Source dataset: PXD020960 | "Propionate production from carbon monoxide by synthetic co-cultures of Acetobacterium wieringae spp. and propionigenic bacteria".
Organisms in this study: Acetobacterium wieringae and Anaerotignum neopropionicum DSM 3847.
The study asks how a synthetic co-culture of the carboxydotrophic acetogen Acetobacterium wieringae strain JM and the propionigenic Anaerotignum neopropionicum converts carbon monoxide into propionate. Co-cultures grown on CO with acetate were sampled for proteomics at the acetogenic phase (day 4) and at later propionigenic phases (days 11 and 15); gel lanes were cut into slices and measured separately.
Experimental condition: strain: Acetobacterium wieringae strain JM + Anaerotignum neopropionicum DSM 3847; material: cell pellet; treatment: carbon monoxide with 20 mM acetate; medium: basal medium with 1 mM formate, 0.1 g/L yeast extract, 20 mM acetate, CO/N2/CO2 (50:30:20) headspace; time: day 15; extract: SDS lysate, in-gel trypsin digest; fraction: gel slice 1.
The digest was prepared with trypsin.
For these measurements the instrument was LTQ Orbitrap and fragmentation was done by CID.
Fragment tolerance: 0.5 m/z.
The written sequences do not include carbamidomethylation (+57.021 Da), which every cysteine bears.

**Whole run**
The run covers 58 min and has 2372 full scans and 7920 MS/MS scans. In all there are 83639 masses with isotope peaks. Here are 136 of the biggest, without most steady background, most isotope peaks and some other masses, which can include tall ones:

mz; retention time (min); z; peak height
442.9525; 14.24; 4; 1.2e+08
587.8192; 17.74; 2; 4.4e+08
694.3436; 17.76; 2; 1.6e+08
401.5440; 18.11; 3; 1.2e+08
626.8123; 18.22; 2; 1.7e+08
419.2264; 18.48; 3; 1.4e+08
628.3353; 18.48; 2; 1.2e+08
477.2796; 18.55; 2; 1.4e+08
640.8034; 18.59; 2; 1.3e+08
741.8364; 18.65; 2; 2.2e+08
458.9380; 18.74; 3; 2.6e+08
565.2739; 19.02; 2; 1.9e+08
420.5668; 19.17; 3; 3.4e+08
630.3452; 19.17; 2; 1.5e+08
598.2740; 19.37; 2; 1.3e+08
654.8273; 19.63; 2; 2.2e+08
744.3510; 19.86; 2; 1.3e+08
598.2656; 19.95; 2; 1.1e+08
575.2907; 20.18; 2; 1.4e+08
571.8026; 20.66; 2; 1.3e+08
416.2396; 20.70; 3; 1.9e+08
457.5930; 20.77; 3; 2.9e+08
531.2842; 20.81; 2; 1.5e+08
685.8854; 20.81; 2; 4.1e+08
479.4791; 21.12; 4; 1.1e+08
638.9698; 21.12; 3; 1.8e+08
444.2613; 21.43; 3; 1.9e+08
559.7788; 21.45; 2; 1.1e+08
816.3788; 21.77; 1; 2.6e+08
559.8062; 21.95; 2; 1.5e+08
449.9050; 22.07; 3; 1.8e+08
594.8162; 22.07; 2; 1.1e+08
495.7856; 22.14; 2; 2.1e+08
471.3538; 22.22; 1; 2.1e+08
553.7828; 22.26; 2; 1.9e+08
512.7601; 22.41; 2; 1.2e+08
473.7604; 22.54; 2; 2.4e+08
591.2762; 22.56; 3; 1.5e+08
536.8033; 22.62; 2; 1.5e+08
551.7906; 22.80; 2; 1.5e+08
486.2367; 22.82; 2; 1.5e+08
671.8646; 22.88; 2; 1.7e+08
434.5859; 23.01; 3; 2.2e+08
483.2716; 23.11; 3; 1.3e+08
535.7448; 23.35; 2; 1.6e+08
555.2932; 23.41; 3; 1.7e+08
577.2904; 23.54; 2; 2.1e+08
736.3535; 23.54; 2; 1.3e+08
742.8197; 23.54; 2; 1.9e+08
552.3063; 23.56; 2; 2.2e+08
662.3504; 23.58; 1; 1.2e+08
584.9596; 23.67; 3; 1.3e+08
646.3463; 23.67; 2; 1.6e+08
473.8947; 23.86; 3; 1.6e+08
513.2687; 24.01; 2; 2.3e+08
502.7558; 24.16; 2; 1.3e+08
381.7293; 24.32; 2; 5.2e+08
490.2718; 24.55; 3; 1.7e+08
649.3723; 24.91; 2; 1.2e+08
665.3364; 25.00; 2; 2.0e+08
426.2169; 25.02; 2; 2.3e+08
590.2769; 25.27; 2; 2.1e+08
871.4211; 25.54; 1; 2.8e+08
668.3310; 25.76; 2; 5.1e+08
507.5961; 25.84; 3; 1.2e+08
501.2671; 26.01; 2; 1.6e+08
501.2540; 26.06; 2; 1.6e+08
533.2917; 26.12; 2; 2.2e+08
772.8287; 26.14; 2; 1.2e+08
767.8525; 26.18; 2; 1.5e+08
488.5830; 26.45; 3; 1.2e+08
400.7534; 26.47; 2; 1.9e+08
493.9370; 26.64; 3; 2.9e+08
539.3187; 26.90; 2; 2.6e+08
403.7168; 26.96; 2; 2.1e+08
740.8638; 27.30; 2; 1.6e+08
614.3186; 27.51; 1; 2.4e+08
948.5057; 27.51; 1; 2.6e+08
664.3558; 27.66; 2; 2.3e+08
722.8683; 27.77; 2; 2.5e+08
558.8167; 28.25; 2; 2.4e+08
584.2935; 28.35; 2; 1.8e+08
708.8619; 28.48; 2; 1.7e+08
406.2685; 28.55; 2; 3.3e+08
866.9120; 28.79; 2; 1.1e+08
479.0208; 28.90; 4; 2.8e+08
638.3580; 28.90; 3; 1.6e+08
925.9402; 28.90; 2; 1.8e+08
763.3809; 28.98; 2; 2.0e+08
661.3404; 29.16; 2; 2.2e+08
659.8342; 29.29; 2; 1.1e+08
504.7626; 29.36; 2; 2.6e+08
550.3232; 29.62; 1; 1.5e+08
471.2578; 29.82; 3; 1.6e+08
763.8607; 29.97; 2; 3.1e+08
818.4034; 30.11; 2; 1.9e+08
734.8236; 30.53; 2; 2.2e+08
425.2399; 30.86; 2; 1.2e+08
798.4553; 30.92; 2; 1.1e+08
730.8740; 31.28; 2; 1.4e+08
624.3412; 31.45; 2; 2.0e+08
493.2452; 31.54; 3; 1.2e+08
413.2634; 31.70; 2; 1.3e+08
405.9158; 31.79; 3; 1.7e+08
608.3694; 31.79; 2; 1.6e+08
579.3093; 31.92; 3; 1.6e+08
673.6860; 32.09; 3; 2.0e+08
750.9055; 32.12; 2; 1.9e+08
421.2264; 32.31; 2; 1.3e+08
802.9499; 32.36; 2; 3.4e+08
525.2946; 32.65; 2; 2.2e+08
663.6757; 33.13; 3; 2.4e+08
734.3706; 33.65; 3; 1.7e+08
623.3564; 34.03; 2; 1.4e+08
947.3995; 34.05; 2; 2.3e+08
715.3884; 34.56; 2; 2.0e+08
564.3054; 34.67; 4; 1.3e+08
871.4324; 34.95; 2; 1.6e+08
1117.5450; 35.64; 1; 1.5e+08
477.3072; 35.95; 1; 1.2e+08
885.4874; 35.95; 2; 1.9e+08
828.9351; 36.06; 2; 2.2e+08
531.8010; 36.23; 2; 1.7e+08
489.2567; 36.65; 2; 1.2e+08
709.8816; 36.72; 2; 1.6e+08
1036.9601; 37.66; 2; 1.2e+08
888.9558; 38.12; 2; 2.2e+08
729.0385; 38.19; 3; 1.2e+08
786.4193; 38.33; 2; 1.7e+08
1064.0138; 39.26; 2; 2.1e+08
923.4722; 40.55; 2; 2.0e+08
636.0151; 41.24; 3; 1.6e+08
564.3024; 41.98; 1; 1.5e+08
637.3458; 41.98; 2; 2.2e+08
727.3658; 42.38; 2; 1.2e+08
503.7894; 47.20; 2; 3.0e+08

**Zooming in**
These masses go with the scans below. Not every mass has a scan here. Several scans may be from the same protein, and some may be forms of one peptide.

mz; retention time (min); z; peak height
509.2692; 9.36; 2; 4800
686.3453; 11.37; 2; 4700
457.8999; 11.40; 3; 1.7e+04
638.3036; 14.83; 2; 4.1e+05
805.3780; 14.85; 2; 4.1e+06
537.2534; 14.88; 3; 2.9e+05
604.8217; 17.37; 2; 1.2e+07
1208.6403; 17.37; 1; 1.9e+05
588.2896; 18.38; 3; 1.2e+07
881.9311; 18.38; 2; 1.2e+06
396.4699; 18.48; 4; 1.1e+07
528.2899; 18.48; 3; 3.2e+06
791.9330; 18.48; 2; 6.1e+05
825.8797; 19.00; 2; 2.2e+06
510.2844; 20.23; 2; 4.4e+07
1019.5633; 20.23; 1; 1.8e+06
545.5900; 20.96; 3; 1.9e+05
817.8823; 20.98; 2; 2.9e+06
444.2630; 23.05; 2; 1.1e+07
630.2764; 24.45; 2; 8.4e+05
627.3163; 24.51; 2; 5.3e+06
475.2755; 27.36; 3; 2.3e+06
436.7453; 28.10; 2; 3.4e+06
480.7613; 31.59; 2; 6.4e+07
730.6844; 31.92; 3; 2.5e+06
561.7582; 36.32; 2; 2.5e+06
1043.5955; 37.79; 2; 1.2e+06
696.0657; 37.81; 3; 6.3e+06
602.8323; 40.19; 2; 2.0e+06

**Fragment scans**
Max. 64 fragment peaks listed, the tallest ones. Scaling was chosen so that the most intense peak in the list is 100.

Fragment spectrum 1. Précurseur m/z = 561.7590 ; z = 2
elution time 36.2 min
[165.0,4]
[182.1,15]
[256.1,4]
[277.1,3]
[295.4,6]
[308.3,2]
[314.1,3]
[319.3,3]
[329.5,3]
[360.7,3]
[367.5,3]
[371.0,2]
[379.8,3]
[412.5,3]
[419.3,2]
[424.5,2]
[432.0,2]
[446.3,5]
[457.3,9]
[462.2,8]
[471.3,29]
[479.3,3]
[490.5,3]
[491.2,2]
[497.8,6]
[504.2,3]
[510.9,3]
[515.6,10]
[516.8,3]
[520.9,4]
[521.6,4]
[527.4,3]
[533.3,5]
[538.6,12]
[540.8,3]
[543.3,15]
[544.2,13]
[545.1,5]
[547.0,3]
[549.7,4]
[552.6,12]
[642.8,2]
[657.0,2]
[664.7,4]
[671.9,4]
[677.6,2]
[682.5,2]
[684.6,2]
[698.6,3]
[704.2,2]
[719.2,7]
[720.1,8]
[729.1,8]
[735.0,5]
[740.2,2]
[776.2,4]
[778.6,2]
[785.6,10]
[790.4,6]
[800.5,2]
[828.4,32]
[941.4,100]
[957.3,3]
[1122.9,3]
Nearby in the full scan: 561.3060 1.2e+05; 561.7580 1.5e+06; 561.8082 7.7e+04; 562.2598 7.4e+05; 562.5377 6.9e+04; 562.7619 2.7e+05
Sequence: GLHDEFELY (confident, 98%)
Fragment ions:
m/z 182.1: y1
m/z 295.4: y2
m/z 308.3: b3
m/z 471.3: b8++
m/z 533.3: y8++
m/z 828.4: b7
m/z 941.4: b8

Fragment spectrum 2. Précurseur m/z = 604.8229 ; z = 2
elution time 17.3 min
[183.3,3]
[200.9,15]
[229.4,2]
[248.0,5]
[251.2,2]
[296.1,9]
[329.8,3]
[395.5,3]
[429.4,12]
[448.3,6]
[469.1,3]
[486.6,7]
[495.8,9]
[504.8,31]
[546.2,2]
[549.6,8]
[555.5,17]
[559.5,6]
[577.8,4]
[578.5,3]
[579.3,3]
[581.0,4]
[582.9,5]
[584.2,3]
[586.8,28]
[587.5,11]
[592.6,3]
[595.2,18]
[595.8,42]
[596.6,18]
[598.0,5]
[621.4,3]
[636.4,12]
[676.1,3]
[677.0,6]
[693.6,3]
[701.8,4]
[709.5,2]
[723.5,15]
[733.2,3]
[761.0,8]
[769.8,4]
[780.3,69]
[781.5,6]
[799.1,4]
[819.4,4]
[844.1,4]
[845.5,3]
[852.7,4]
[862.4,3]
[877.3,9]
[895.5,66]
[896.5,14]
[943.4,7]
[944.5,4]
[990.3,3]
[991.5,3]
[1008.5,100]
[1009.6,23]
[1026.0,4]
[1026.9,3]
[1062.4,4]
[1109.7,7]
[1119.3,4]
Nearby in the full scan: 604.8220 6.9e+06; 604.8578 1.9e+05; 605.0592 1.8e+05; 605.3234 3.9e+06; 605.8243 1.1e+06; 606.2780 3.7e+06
Sequence: VTLDGSSTTVTK (confident, 99%)
Fragment ions:
m/z 183.3: b2-H2O
m/z 248.0: y2
m/z 296.1: b3-H2O
m/z 429.4: b4
m/z 448.3: y4
m/z 495.8: y10-H2O++
m/z 504.8: y10++
m/z 549.6: y5
m/z 555.5: y11++ or b6-H2O
m/z 595.8: p-H2O++
m/z 636.4: y6
m/z 723.5: y7
m/z 780.3: y8
m/z 781.5: y8 iso1
m/z 862.4: b9
m/z 895.5: y9
m/z 896.5: y9 iso1
m/z 943.4: b10-H2O
m/z 944.5: b10-H2O iso1
m/z 1008.5: y10
m/z 1009.6: y10 iso1
m/z 1062.4: b11
m/z 1109.7: y11

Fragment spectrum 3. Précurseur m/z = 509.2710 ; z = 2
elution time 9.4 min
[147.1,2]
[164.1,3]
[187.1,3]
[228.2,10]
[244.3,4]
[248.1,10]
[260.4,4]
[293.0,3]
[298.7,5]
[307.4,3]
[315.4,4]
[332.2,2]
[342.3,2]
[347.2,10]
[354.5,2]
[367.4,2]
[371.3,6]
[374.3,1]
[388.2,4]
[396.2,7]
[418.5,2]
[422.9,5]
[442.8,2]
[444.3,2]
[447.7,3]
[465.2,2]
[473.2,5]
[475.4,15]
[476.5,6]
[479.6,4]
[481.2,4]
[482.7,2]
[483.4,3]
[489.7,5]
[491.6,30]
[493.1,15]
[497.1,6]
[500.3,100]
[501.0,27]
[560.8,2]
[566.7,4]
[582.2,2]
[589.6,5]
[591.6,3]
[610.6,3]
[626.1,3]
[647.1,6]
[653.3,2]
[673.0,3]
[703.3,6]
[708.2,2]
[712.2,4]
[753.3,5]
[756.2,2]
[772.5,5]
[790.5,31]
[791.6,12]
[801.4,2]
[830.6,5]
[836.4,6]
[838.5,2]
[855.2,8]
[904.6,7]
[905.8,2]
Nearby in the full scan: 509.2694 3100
Sequence: LNSNNQVTK (confident, 99%)
Fragment ions:
m/z 147.1: y1
m/z 228.2: b2
m/z 248.1: y2
m/z 315.4: b3
m/z 347.2: y3
m/z 475.4: y4
m/z 476.5: y4 iso1
m/z 500.3: p-H2O++
m/z 589.6: y5
m/z 703.3: y6
m/z 772.5: y7-H2O
m/z 790.5: y7
m/z 791.6: y7 iso1
m/z 904.6: y8

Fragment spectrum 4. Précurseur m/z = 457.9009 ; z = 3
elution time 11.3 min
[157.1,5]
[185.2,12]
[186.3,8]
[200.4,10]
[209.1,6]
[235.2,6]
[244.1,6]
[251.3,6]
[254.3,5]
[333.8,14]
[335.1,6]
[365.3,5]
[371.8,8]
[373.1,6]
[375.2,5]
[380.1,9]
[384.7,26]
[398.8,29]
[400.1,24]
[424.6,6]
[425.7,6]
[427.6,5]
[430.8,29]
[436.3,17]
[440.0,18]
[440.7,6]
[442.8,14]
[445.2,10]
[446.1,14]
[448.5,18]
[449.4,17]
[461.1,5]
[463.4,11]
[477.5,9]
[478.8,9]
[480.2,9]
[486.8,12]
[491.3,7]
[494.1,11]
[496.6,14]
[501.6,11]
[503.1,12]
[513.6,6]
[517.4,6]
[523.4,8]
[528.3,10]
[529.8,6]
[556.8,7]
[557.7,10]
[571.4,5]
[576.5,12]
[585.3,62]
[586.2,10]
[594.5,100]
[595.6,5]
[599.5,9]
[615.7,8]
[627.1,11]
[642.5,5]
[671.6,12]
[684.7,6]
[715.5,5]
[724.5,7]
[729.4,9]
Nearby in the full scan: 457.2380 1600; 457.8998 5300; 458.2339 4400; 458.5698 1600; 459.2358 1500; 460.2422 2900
Sequence: ALEDGGKEATPQR (fairly confident, 90%)
Fragment ions:
m/z 185.2: b2
m/z 436.3: b9++
m/z 486.8: b10++
m/z 585.3: y11-H2O++
m/z 594.5: y11++
m/z 599.5: b12++
m/z 671.6: b7

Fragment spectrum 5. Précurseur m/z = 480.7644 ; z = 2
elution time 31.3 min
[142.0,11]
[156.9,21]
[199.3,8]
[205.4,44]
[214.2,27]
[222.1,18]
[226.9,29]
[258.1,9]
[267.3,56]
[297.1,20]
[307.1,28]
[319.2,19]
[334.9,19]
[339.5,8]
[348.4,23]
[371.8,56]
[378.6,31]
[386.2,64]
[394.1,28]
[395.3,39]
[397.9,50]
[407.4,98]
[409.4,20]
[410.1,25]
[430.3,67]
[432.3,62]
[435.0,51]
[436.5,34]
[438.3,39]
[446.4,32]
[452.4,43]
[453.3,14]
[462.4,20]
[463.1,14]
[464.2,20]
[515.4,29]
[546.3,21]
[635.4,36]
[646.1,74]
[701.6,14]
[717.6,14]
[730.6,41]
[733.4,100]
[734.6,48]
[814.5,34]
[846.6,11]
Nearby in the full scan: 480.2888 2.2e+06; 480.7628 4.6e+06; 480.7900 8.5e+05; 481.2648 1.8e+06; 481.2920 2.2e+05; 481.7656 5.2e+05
Sequence: unknown

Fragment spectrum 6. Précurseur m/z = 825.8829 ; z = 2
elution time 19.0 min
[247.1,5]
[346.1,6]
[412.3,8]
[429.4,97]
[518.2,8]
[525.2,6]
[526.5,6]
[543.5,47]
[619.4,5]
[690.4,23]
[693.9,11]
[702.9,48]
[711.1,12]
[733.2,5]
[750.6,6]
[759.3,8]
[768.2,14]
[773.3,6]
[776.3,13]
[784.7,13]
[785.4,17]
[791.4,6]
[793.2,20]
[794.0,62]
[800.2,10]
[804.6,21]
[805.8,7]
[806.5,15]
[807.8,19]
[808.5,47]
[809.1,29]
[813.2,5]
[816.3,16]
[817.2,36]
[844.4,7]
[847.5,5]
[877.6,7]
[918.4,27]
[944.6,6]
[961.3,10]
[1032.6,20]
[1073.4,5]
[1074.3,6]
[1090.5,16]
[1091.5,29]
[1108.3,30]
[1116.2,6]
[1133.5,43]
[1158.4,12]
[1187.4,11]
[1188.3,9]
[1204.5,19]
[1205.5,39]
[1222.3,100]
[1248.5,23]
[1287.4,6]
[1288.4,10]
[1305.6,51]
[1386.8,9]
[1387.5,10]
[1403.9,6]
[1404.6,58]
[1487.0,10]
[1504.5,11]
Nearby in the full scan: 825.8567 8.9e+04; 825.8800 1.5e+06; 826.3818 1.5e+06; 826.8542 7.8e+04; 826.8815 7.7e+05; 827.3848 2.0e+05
Sequence: VM[+15.9949]VGDTNNNFNPNAK (confident, 99%)
Fragment ions:
m/z 247.1: b2
m/z 346.1: b3
m/z 412.3: y4-NH3
m/z 429.4: y4
m/z 518.2: b5
m/z 525.2: y5-H2O
m/z 543.5: y5
m/z 619.4: b6
m/z 690.4: y6
m/z 693.9: y13-H2O++
m/z 702.9: y13++
m/z 733.2: b7
m/z 776.3: y14++
m/z 804.6: y7
m/z 805.8: y7 iso1
m/z 817.2: p-H2O++
m/z 847.5: b8
m/z 918.4: y8
m/z 961.3: b9
m/z 1032.6: y9
m/z 1090.5: b10-H2O
m/z 1091.5: b10-NH3
m/z 1108.3: b10
m/z 1133.5: y10
m/z 1204.5: b11-H2O
m/z 1205.5: b11-NH3
m/z 1222.3: b11
m/z 1248.5: y11
m/z 1305.6: y12
m/z 1386.8: y13-H2O
m/z 1387.5: y13-NH3
m/z 1404.6: y13
m/z 1504.5: b14

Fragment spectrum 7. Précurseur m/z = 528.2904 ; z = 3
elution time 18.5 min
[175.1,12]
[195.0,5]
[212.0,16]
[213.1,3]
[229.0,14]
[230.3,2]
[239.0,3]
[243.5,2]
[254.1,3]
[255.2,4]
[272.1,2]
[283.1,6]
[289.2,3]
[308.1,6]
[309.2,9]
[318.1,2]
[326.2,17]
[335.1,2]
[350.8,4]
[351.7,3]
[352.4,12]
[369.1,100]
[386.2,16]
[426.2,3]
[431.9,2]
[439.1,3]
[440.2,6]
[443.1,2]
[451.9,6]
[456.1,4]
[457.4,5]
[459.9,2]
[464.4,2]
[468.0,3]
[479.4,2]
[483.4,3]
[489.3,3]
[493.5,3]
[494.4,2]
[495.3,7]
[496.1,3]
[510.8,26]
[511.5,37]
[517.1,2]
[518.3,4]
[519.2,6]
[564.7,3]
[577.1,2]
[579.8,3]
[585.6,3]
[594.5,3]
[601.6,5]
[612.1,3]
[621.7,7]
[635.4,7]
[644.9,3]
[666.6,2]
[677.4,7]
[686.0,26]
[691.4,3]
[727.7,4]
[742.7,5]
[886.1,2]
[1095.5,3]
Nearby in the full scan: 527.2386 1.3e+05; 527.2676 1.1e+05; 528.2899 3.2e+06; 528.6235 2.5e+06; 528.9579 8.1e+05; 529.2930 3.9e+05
Sequence: VLEINKNHPVYEK (confident, 98%)
Fragment ions:
m/z 439.1: y3
m/z 635.4: y5
m/z 686.0: y11++

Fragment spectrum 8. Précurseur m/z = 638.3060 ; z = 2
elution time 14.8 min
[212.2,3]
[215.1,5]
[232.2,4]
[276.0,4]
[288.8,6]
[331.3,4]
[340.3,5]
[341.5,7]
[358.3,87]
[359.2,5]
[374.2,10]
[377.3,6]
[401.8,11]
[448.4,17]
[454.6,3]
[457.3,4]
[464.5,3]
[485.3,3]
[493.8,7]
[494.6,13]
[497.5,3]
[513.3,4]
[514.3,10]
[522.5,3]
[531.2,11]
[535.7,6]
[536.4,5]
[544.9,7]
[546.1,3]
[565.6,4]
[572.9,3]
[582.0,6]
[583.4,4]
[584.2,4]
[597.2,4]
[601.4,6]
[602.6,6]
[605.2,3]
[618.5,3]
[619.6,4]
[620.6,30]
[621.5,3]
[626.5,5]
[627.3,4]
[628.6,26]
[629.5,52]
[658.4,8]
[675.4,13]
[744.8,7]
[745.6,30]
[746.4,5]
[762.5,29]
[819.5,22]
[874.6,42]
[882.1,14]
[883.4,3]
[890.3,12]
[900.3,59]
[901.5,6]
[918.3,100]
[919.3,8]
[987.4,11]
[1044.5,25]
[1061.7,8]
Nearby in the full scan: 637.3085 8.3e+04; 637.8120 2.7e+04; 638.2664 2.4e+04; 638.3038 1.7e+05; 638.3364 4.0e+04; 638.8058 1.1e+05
Sequence: ACGIESGSGVPNK (confident, 99%)
Fragment ions:
m/z 232.2: b2
m/z 340.3: y3-H2O
m/z 358.3: y3
m/z 359.2: y3 iso1
m/z 374.2: a4
m/z 457.3: y4
m/z 494.6: y10++
m/z 513.3: b5-H2O
m/z 514.3: y5
m/z 531.2: b5
m/z 583.4: y6-H2O
m/z 601.4: y6
m/z 618.5: b6
m/z 629.5: p-H2O++
m/z 658.4: y7
m/z 675.4: b7
m/z 745.6: y8
m/z 746.4: y8 iso1
m/z 762.5: b8
m/z 819.5: b9
m/z 874.6: y9
m/z 900.3: b10-H2O
m/z 918.3: b10
m/z 919.3: b10 iso1
m/z 987.4: y10
m/z 1044.5: y11

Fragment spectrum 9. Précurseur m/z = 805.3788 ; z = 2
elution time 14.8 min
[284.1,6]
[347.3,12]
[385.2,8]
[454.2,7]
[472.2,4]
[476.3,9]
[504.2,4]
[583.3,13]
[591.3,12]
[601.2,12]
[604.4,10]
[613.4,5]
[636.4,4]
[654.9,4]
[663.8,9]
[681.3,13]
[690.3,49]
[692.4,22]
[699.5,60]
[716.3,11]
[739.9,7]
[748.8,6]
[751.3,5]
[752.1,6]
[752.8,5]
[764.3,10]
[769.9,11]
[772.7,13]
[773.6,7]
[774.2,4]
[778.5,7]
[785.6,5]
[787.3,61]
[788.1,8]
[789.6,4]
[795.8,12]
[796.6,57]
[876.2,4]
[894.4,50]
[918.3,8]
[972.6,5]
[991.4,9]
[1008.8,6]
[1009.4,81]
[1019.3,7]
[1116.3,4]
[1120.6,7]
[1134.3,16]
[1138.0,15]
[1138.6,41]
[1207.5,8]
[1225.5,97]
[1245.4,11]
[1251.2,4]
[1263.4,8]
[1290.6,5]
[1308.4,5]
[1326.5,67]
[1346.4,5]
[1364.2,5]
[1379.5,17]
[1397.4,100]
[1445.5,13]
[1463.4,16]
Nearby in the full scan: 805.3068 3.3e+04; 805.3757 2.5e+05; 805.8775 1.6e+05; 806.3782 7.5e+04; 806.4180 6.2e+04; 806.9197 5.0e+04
Sequence: IVATSEDSDTDETVK (confident, 99%)
Fragment ions:
m/z 284.1: b3
m/z 347.3: y3
m/z 385.2: b4
m/z 454.2: b5-H2O
m/z 472.2: b5
m/z 476.3: y4
m/z 583.3: b6-H2O
m/z 591.3: y5
m/z 601.2: b6
m/z 604.4: y11-H2O++
m/z 613.4: y11++
m/z 663.8: y12++
m/z 690.3: y13-H2O++
m/z 692.4: y6
m/z 699.5: y13++
m/z 716.3: b7
m/z 748.8: y14++
m/z 796.6: p-H2O++
m/z 876.2: y8-H2O
m/z 894.4: y8
m/z 918.3: b9
m/z 991.4: y9-H2O or a10
m/z 1009.4: y9
m/z 1019.3: b10
m/z 1120.6: y10-H2O
m/z 1134.3: b11
m/z 1138.6: y10
m/z 1207.5: y11-H2O
m/z 1225.5: y11
m/z 1245.4: b12-H2O
m/z 1263.4: b12
m/z 1308.4: y12-H2O
m/z 1326.5: y12
m/z 1346.4: b13-H2O
m/z 1379.5: y13-H2O
m/z 1397.4: y13
m/z 1445.5: b14-H2O
m/z 1463.4: b14

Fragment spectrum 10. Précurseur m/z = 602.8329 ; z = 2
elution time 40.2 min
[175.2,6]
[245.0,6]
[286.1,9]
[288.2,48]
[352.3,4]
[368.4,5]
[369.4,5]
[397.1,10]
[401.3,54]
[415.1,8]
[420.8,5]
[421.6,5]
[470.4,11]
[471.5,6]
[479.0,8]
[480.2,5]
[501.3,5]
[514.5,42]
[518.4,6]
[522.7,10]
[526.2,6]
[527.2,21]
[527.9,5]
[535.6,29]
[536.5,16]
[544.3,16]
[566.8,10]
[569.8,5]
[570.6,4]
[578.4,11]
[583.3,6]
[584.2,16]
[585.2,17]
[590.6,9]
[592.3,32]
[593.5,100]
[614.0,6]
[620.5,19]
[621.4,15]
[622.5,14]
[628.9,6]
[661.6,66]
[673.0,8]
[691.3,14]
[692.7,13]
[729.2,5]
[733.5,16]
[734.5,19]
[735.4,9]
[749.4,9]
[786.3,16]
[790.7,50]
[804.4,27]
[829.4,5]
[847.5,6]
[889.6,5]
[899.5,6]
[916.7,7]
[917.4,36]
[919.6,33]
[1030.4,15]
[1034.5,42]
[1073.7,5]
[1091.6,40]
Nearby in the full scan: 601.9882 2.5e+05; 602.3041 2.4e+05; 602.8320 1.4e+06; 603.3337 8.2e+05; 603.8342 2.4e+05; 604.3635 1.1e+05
Sequence: IGDEEFLIIR (confident, 99%)
Fragment ions:
m/z 175.2: y1
m/z 286.1: b3
m/z 288.2: y2
m/z 397.1: b4-H2O
m/z 401.3: y3
m/z 415.1: b4
m/z 514.5: y4
m/z 526.2: b5-H2O
m/z 544.3: b5
m/z 593.5: p-H2O++
m/z 661.6: y5
m/z 691.3: b6
m/z 786.3: b7-H2O
m/z 790.7: y6
m/z 804.4: b7
m/z 889.6: a8
m/z 899.5: b8-H2O
m/z 917.4: b8
m/z 919.6: y7
m/z 1034.5: y8
m/z 1073.7: y9-H2O
m/z 1091.6: y9

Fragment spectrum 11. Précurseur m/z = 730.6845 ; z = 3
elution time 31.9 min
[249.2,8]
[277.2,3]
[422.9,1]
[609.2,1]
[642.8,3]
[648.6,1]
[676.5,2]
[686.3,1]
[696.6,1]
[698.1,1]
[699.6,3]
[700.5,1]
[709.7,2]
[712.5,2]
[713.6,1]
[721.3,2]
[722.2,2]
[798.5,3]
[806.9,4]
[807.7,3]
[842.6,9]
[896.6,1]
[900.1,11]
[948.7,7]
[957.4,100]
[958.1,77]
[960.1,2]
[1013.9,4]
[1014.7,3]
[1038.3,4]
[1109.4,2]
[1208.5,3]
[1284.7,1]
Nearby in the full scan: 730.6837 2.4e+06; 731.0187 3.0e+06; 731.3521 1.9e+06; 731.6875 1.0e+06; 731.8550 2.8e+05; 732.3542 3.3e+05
Sequence: YIDDAQSLGLMSGYTENGKK (fairly confident, 90%)
Fragment ions:
m/z 249.2: a2
m/z 277.2: b2
m/z 642.8: y12++
m/z 699.6: y13++
m/z 806.9: y15++
m/z 842.6: y16++
m/z 900.1: y17++
m/z 957.4: y18++
m/z 1284.7: y12

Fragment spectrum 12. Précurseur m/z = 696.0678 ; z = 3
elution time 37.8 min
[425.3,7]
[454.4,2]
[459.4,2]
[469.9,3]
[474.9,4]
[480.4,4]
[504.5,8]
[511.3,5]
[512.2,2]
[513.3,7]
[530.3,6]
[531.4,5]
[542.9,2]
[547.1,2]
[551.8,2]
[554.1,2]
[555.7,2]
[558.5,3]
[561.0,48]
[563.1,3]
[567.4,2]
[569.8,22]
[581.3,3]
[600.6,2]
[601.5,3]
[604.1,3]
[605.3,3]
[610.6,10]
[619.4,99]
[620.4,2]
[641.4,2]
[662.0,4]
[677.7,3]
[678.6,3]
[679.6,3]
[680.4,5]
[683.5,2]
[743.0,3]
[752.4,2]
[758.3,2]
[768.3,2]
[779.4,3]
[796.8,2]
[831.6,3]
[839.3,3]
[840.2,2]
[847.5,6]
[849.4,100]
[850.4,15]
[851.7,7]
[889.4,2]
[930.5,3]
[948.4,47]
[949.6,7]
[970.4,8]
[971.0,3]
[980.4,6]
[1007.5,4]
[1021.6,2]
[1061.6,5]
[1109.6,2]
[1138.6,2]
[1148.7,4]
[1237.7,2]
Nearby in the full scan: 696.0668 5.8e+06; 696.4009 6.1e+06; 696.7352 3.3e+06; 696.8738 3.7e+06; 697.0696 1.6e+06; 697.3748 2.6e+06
Sequence: TTQKPVLAVSIVPEETFVK (confident, 99%)
Fragment ions:
m/z 469.9: b9++
m/z 513.3: b10++
m/z 561.0: b11-H2O++
m/z 569.8: b11++
m/z 610.6: b12-H2O++
m/z 619.4: b12++
m/z 752.4: y6
m/z 768.3: b7
m/z 839.3: b8
m/z 840.2: b8 iso1
m/z 847.5: b16++
m/z 849.4: y7
m/z 850.4: y7 iso1
m/z 930.5: y8-H2O
m/z 948.4: y8
m/z 970.4: b18++
m/z 1061.6: y9
m/z 1138.6: b11
m/z 1148.7: y10
m/z 1237.7: b12

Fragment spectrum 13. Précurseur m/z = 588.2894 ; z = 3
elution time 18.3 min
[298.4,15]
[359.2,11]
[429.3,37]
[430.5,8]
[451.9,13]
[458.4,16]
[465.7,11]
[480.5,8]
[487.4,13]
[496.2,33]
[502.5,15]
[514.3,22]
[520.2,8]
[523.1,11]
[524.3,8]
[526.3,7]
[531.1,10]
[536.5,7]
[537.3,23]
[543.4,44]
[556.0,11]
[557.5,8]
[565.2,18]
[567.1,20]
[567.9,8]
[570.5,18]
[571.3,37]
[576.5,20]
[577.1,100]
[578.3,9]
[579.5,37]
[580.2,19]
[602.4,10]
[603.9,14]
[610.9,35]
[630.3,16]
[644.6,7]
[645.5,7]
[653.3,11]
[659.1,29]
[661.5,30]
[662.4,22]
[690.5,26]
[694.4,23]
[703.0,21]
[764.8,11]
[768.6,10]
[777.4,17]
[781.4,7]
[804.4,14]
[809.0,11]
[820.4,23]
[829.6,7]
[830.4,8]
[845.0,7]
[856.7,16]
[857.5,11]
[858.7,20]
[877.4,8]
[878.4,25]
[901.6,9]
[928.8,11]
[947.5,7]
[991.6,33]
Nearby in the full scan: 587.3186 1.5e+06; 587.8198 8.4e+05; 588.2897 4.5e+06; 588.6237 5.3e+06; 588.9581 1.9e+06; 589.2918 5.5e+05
Compared with scan 6, the neutral mass is about 112.10 Da heavier. Recurring here: scan 6's y4, y5, y6, y7 and y13++. Moved by the same mass: scan 6's b2 to 359.2 (b3 here), b3 to 458.4 (b4 here), b5 to 630.3 (b6 here).
Sequence: KVMVGDTNNNFNPNAK (confident, 99%)
Fragment ions:
m/z 359.2: b3
m/z 429.3: y4
m/z 458.4: b4
m/z 480.5: b9++
m/z 526.3: y5-NH3
m/z 537.3: b10++
m/z 543.4: y5
m/z 610.9: b11++
m/z 630.3: b6
m/z 653.3: y12++
m/z 659.1: b12-H2O++
m/z 690.5: y6
m/z 703.0: y13++
m/z 768.6: y14++
m/z 804.4: y7
m/z 809.0: b15++ or y15-H2O++

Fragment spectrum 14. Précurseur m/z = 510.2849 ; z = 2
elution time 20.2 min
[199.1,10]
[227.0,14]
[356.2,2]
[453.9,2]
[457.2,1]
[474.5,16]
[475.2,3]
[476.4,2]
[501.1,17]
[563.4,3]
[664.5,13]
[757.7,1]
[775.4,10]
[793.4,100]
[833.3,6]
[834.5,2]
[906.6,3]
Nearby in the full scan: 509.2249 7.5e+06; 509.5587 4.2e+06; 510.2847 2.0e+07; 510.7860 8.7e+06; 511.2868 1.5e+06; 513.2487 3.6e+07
Sequence: IIETSDLTK (confident, 99%)
Fragment ions:
m/z 199.1: a2
m/z 227.0: b2
m/z 356.2: b3
m/z 453.9: y8++
m/z 457.2: b4
m/z 501.1: p-H2O++
m/z 563.4: y5
m/z 664.5: y6
m/z 775.4: y7-H2O
m/z 793.4: y7
m/z 906.6: y8

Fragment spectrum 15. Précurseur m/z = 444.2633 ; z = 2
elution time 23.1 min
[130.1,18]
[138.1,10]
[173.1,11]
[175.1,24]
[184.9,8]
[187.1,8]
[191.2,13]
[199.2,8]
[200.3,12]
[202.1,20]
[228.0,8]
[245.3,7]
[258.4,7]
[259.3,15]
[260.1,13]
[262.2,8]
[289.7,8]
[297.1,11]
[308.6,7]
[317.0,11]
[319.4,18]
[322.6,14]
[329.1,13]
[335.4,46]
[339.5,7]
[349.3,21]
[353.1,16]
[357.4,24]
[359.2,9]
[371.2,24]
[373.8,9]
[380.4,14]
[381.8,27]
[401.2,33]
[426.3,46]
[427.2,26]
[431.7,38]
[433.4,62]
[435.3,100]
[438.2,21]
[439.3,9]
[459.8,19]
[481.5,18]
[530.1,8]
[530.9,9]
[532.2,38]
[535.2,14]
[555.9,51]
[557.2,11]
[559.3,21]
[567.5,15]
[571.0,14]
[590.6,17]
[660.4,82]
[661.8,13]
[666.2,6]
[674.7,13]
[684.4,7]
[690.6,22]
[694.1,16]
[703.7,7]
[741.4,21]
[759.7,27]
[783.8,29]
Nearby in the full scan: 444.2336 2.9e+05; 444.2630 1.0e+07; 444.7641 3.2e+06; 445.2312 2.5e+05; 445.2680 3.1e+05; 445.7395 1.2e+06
Sequence: GAVTEIIGK (leaning, 75%)
Fragment ions:
m/z 130.1: y1-NH3
m/z 187.1: y2-NH3
m/z 228.0: b3
m/z 317.0: y3
m/z 329.1: b4
m/z 380.4: y7++
m/z 435.3: p-H2O++
m/z 559.3: y5
m/z 660.4: y6
m/z 666.2: b7-H2O
m/z 684.4: b7
m/z 741.4: b8

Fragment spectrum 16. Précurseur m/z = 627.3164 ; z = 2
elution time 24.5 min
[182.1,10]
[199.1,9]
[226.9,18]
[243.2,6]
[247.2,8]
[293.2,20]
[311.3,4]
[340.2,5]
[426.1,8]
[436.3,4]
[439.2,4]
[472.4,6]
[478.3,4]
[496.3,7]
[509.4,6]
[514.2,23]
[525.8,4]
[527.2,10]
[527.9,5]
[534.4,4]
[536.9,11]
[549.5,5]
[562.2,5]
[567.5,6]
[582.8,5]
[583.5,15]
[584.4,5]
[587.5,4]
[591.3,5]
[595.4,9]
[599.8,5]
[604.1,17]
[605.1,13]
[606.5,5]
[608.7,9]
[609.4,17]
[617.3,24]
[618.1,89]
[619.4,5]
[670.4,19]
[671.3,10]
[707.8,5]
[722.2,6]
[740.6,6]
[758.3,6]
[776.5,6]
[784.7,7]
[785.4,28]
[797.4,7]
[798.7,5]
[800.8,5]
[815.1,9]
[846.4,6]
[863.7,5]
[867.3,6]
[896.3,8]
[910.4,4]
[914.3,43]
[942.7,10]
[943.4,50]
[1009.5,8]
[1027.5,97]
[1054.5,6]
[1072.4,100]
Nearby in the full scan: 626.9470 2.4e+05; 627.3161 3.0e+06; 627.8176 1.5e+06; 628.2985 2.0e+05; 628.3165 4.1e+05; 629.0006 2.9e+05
Sequence: LIIEDSSGKEY (confident, 99%)
Fragment ions:
m/z 182.1: y1
m/z 199.1: a2
m/z 226.9: b2
m/z 311.3: y2
m/z 340.2: b3
m/z 439.2: y3
m/z 478.3: y4-H2O
m/z 496.3: y4
m/z 514.2: y9++
m/z 536.9: b10++
m/z 583.5: y5
m/z 618.1: p-H2O++
m/z 670.4: y6
m/z 758.3: b7
m/z 785.4: y7
m/z 797.4: b8-H2O
m/z 896.3: y8-H2O
m/z 914.3: y8
m/z 943.4: b9
m/z 1009.5: y9-H2O
m/z 1027.5: y9
m/z 1054.5: b10-H2O
m/z 1072.4: b10

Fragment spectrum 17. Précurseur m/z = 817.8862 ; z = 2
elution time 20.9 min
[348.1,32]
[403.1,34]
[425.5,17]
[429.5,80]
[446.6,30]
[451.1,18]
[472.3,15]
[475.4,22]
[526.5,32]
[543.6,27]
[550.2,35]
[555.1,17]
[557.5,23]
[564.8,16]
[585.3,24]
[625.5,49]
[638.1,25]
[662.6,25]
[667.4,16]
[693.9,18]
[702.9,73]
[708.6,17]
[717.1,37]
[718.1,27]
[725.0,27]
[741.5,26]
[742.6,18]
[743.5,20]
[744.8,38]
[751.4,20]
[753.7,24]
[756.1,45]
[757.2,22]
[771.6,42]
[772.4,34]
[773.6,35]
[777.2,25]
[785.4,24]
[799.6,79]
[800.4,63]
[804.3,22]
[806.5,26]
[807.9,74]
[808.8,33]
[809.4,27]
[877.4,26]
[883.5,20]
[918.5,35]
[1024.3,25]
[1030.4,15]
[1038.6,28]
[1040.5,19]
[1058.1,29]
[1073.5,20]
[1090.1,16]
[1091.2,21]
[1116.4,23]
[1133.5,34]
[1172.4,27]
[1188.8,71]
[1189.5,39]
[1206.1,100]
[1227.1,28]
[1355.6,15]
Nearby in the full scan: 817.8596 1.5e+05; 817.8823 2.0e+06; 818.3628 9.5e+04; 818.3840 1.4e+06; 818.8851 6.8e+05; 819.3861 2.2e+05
Compared with scan 6, this peptide measures about 15.99 Da lighter. The peaks in common include that scan's y4, y7, y8, y10 and y13++.
Sequence: VMVGDTNNNFNPNAK (fairly confident, 90%)
Fragment ions:
m/z 403.1: y7++
m/z 429.5: y4
m/z 585.3: b6-H2O
m/z 702.9: y13++
m/z 804.3: y7
m/z 918.5: y8
m/z 1116.4: y10-NH3
m/z 1133.5: y10

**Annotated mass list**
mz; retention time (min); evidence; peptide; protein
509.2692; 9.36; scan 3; LNSNNQVTK; SLH domain-containing protein (A0A136WC10)
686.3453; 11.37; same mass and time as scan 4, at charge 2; ALEDGGKEATPQR; znuA
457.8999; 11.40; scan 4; ALEDGGKEATPQR; znuA
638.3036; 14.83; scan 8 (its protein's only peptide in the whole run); ACGIESGSGVPNK; rplK (rests on one peptide)
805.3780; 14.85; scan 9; IVATSEDSDTDETVK; SLH domain-containing protein (A0A136WC10)
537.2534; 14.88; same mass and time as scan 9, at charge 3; IVATSEDSDTDETVK; SLH domain-containing protein (A0A136WC10)
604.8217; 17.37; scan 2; VTLDGSSTTVTK; SLH domain-containing protein (A0A136WC10)
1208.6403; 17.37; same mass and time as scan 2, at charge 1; VTLDGSSTTVTK; SLH domain-containing protein (A0A136WC10)
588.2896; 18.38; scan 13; KVMVGDTNNNFNPNAK; SLH domain-containing protein (A0A136WC10)
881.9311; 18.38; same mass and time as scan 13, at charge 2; KVMVGDTNNNFNPNAK; SLH domain-containing protein (A0A136WC10)
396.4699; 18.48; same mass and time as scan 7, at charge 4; VLEINKNHPVYEK; htpG
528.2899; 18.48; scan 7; VLEINKNHPVYEK; htpG
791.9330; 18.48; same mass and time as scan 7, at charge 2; VLEINKNHPVYEK; htpG
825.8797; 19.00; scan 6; VM[+15.9949]VGDTNNNFNPNAK; SLH domain-containing protein (A0A136WC10)
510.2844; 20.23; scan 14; IIETSDLTK; SLH domain-containing protein (A0A136WC10)
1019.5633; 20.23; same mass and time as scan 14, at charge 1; IIETSDLTK; SLH domain-containing protein (A0A136WC10)
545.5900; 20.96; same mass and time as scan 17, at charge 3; VMVGDTNNNFNPNAK; SLH domain-containing protein (A0A136WC10)
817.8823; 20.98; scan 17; VMVGDTNNNFNPNAK; SLH domain-containing protein (A0A136WC10)
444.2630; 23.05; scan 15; GAVTEIIGK (uncertain); SLH domain-containing protein (A0A136WC10), if the peptide is right
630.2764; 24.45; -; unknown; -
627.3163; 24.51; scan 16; LIIEDSSGKEY; SLH domain-containing protein (A0A136WC10)
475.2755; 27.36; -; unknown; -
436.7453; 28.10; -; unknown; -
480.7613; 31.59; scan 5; unknown; -
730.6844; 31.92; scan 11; YIDDAQSLGLMSGYTENGKK; SLH domain-containing protein (A0A136WC10)
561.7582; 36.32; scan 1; GLHDEFELY; Citrate synthase (A0A5D0WTP2)
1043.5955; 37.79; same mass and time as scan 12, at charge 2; TTQKPVLAVSIVPEETFVK; znuA
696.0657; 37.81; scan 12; TTQKPVLAVSIVPEETFVK; znuA
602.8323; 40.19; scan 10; IGDEEFLIIR; groS

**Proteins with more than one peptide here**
- Scans 2, 3, 6, 9, 11, 13, 14, 16 and 17: 8 peptides of SLH domain-containing protein (CLNEO_25640, A0A136WC10, Anaerotignum neopropionicum). These scans cover residues 41-60, 122-130, 186-201, 653-664, 694-708, 770-778 and 810-820 of its 885 residues. Scan 15 may belong here too.
- Scans 4 and 12: 2 peptides of High-affinity zinc uptake system binding-protein ZnuA (znuA, A0A136WEP6, Anaerotignum neopropionicum). These scans cover residues 33-51 and 217-229 of its 293 residues.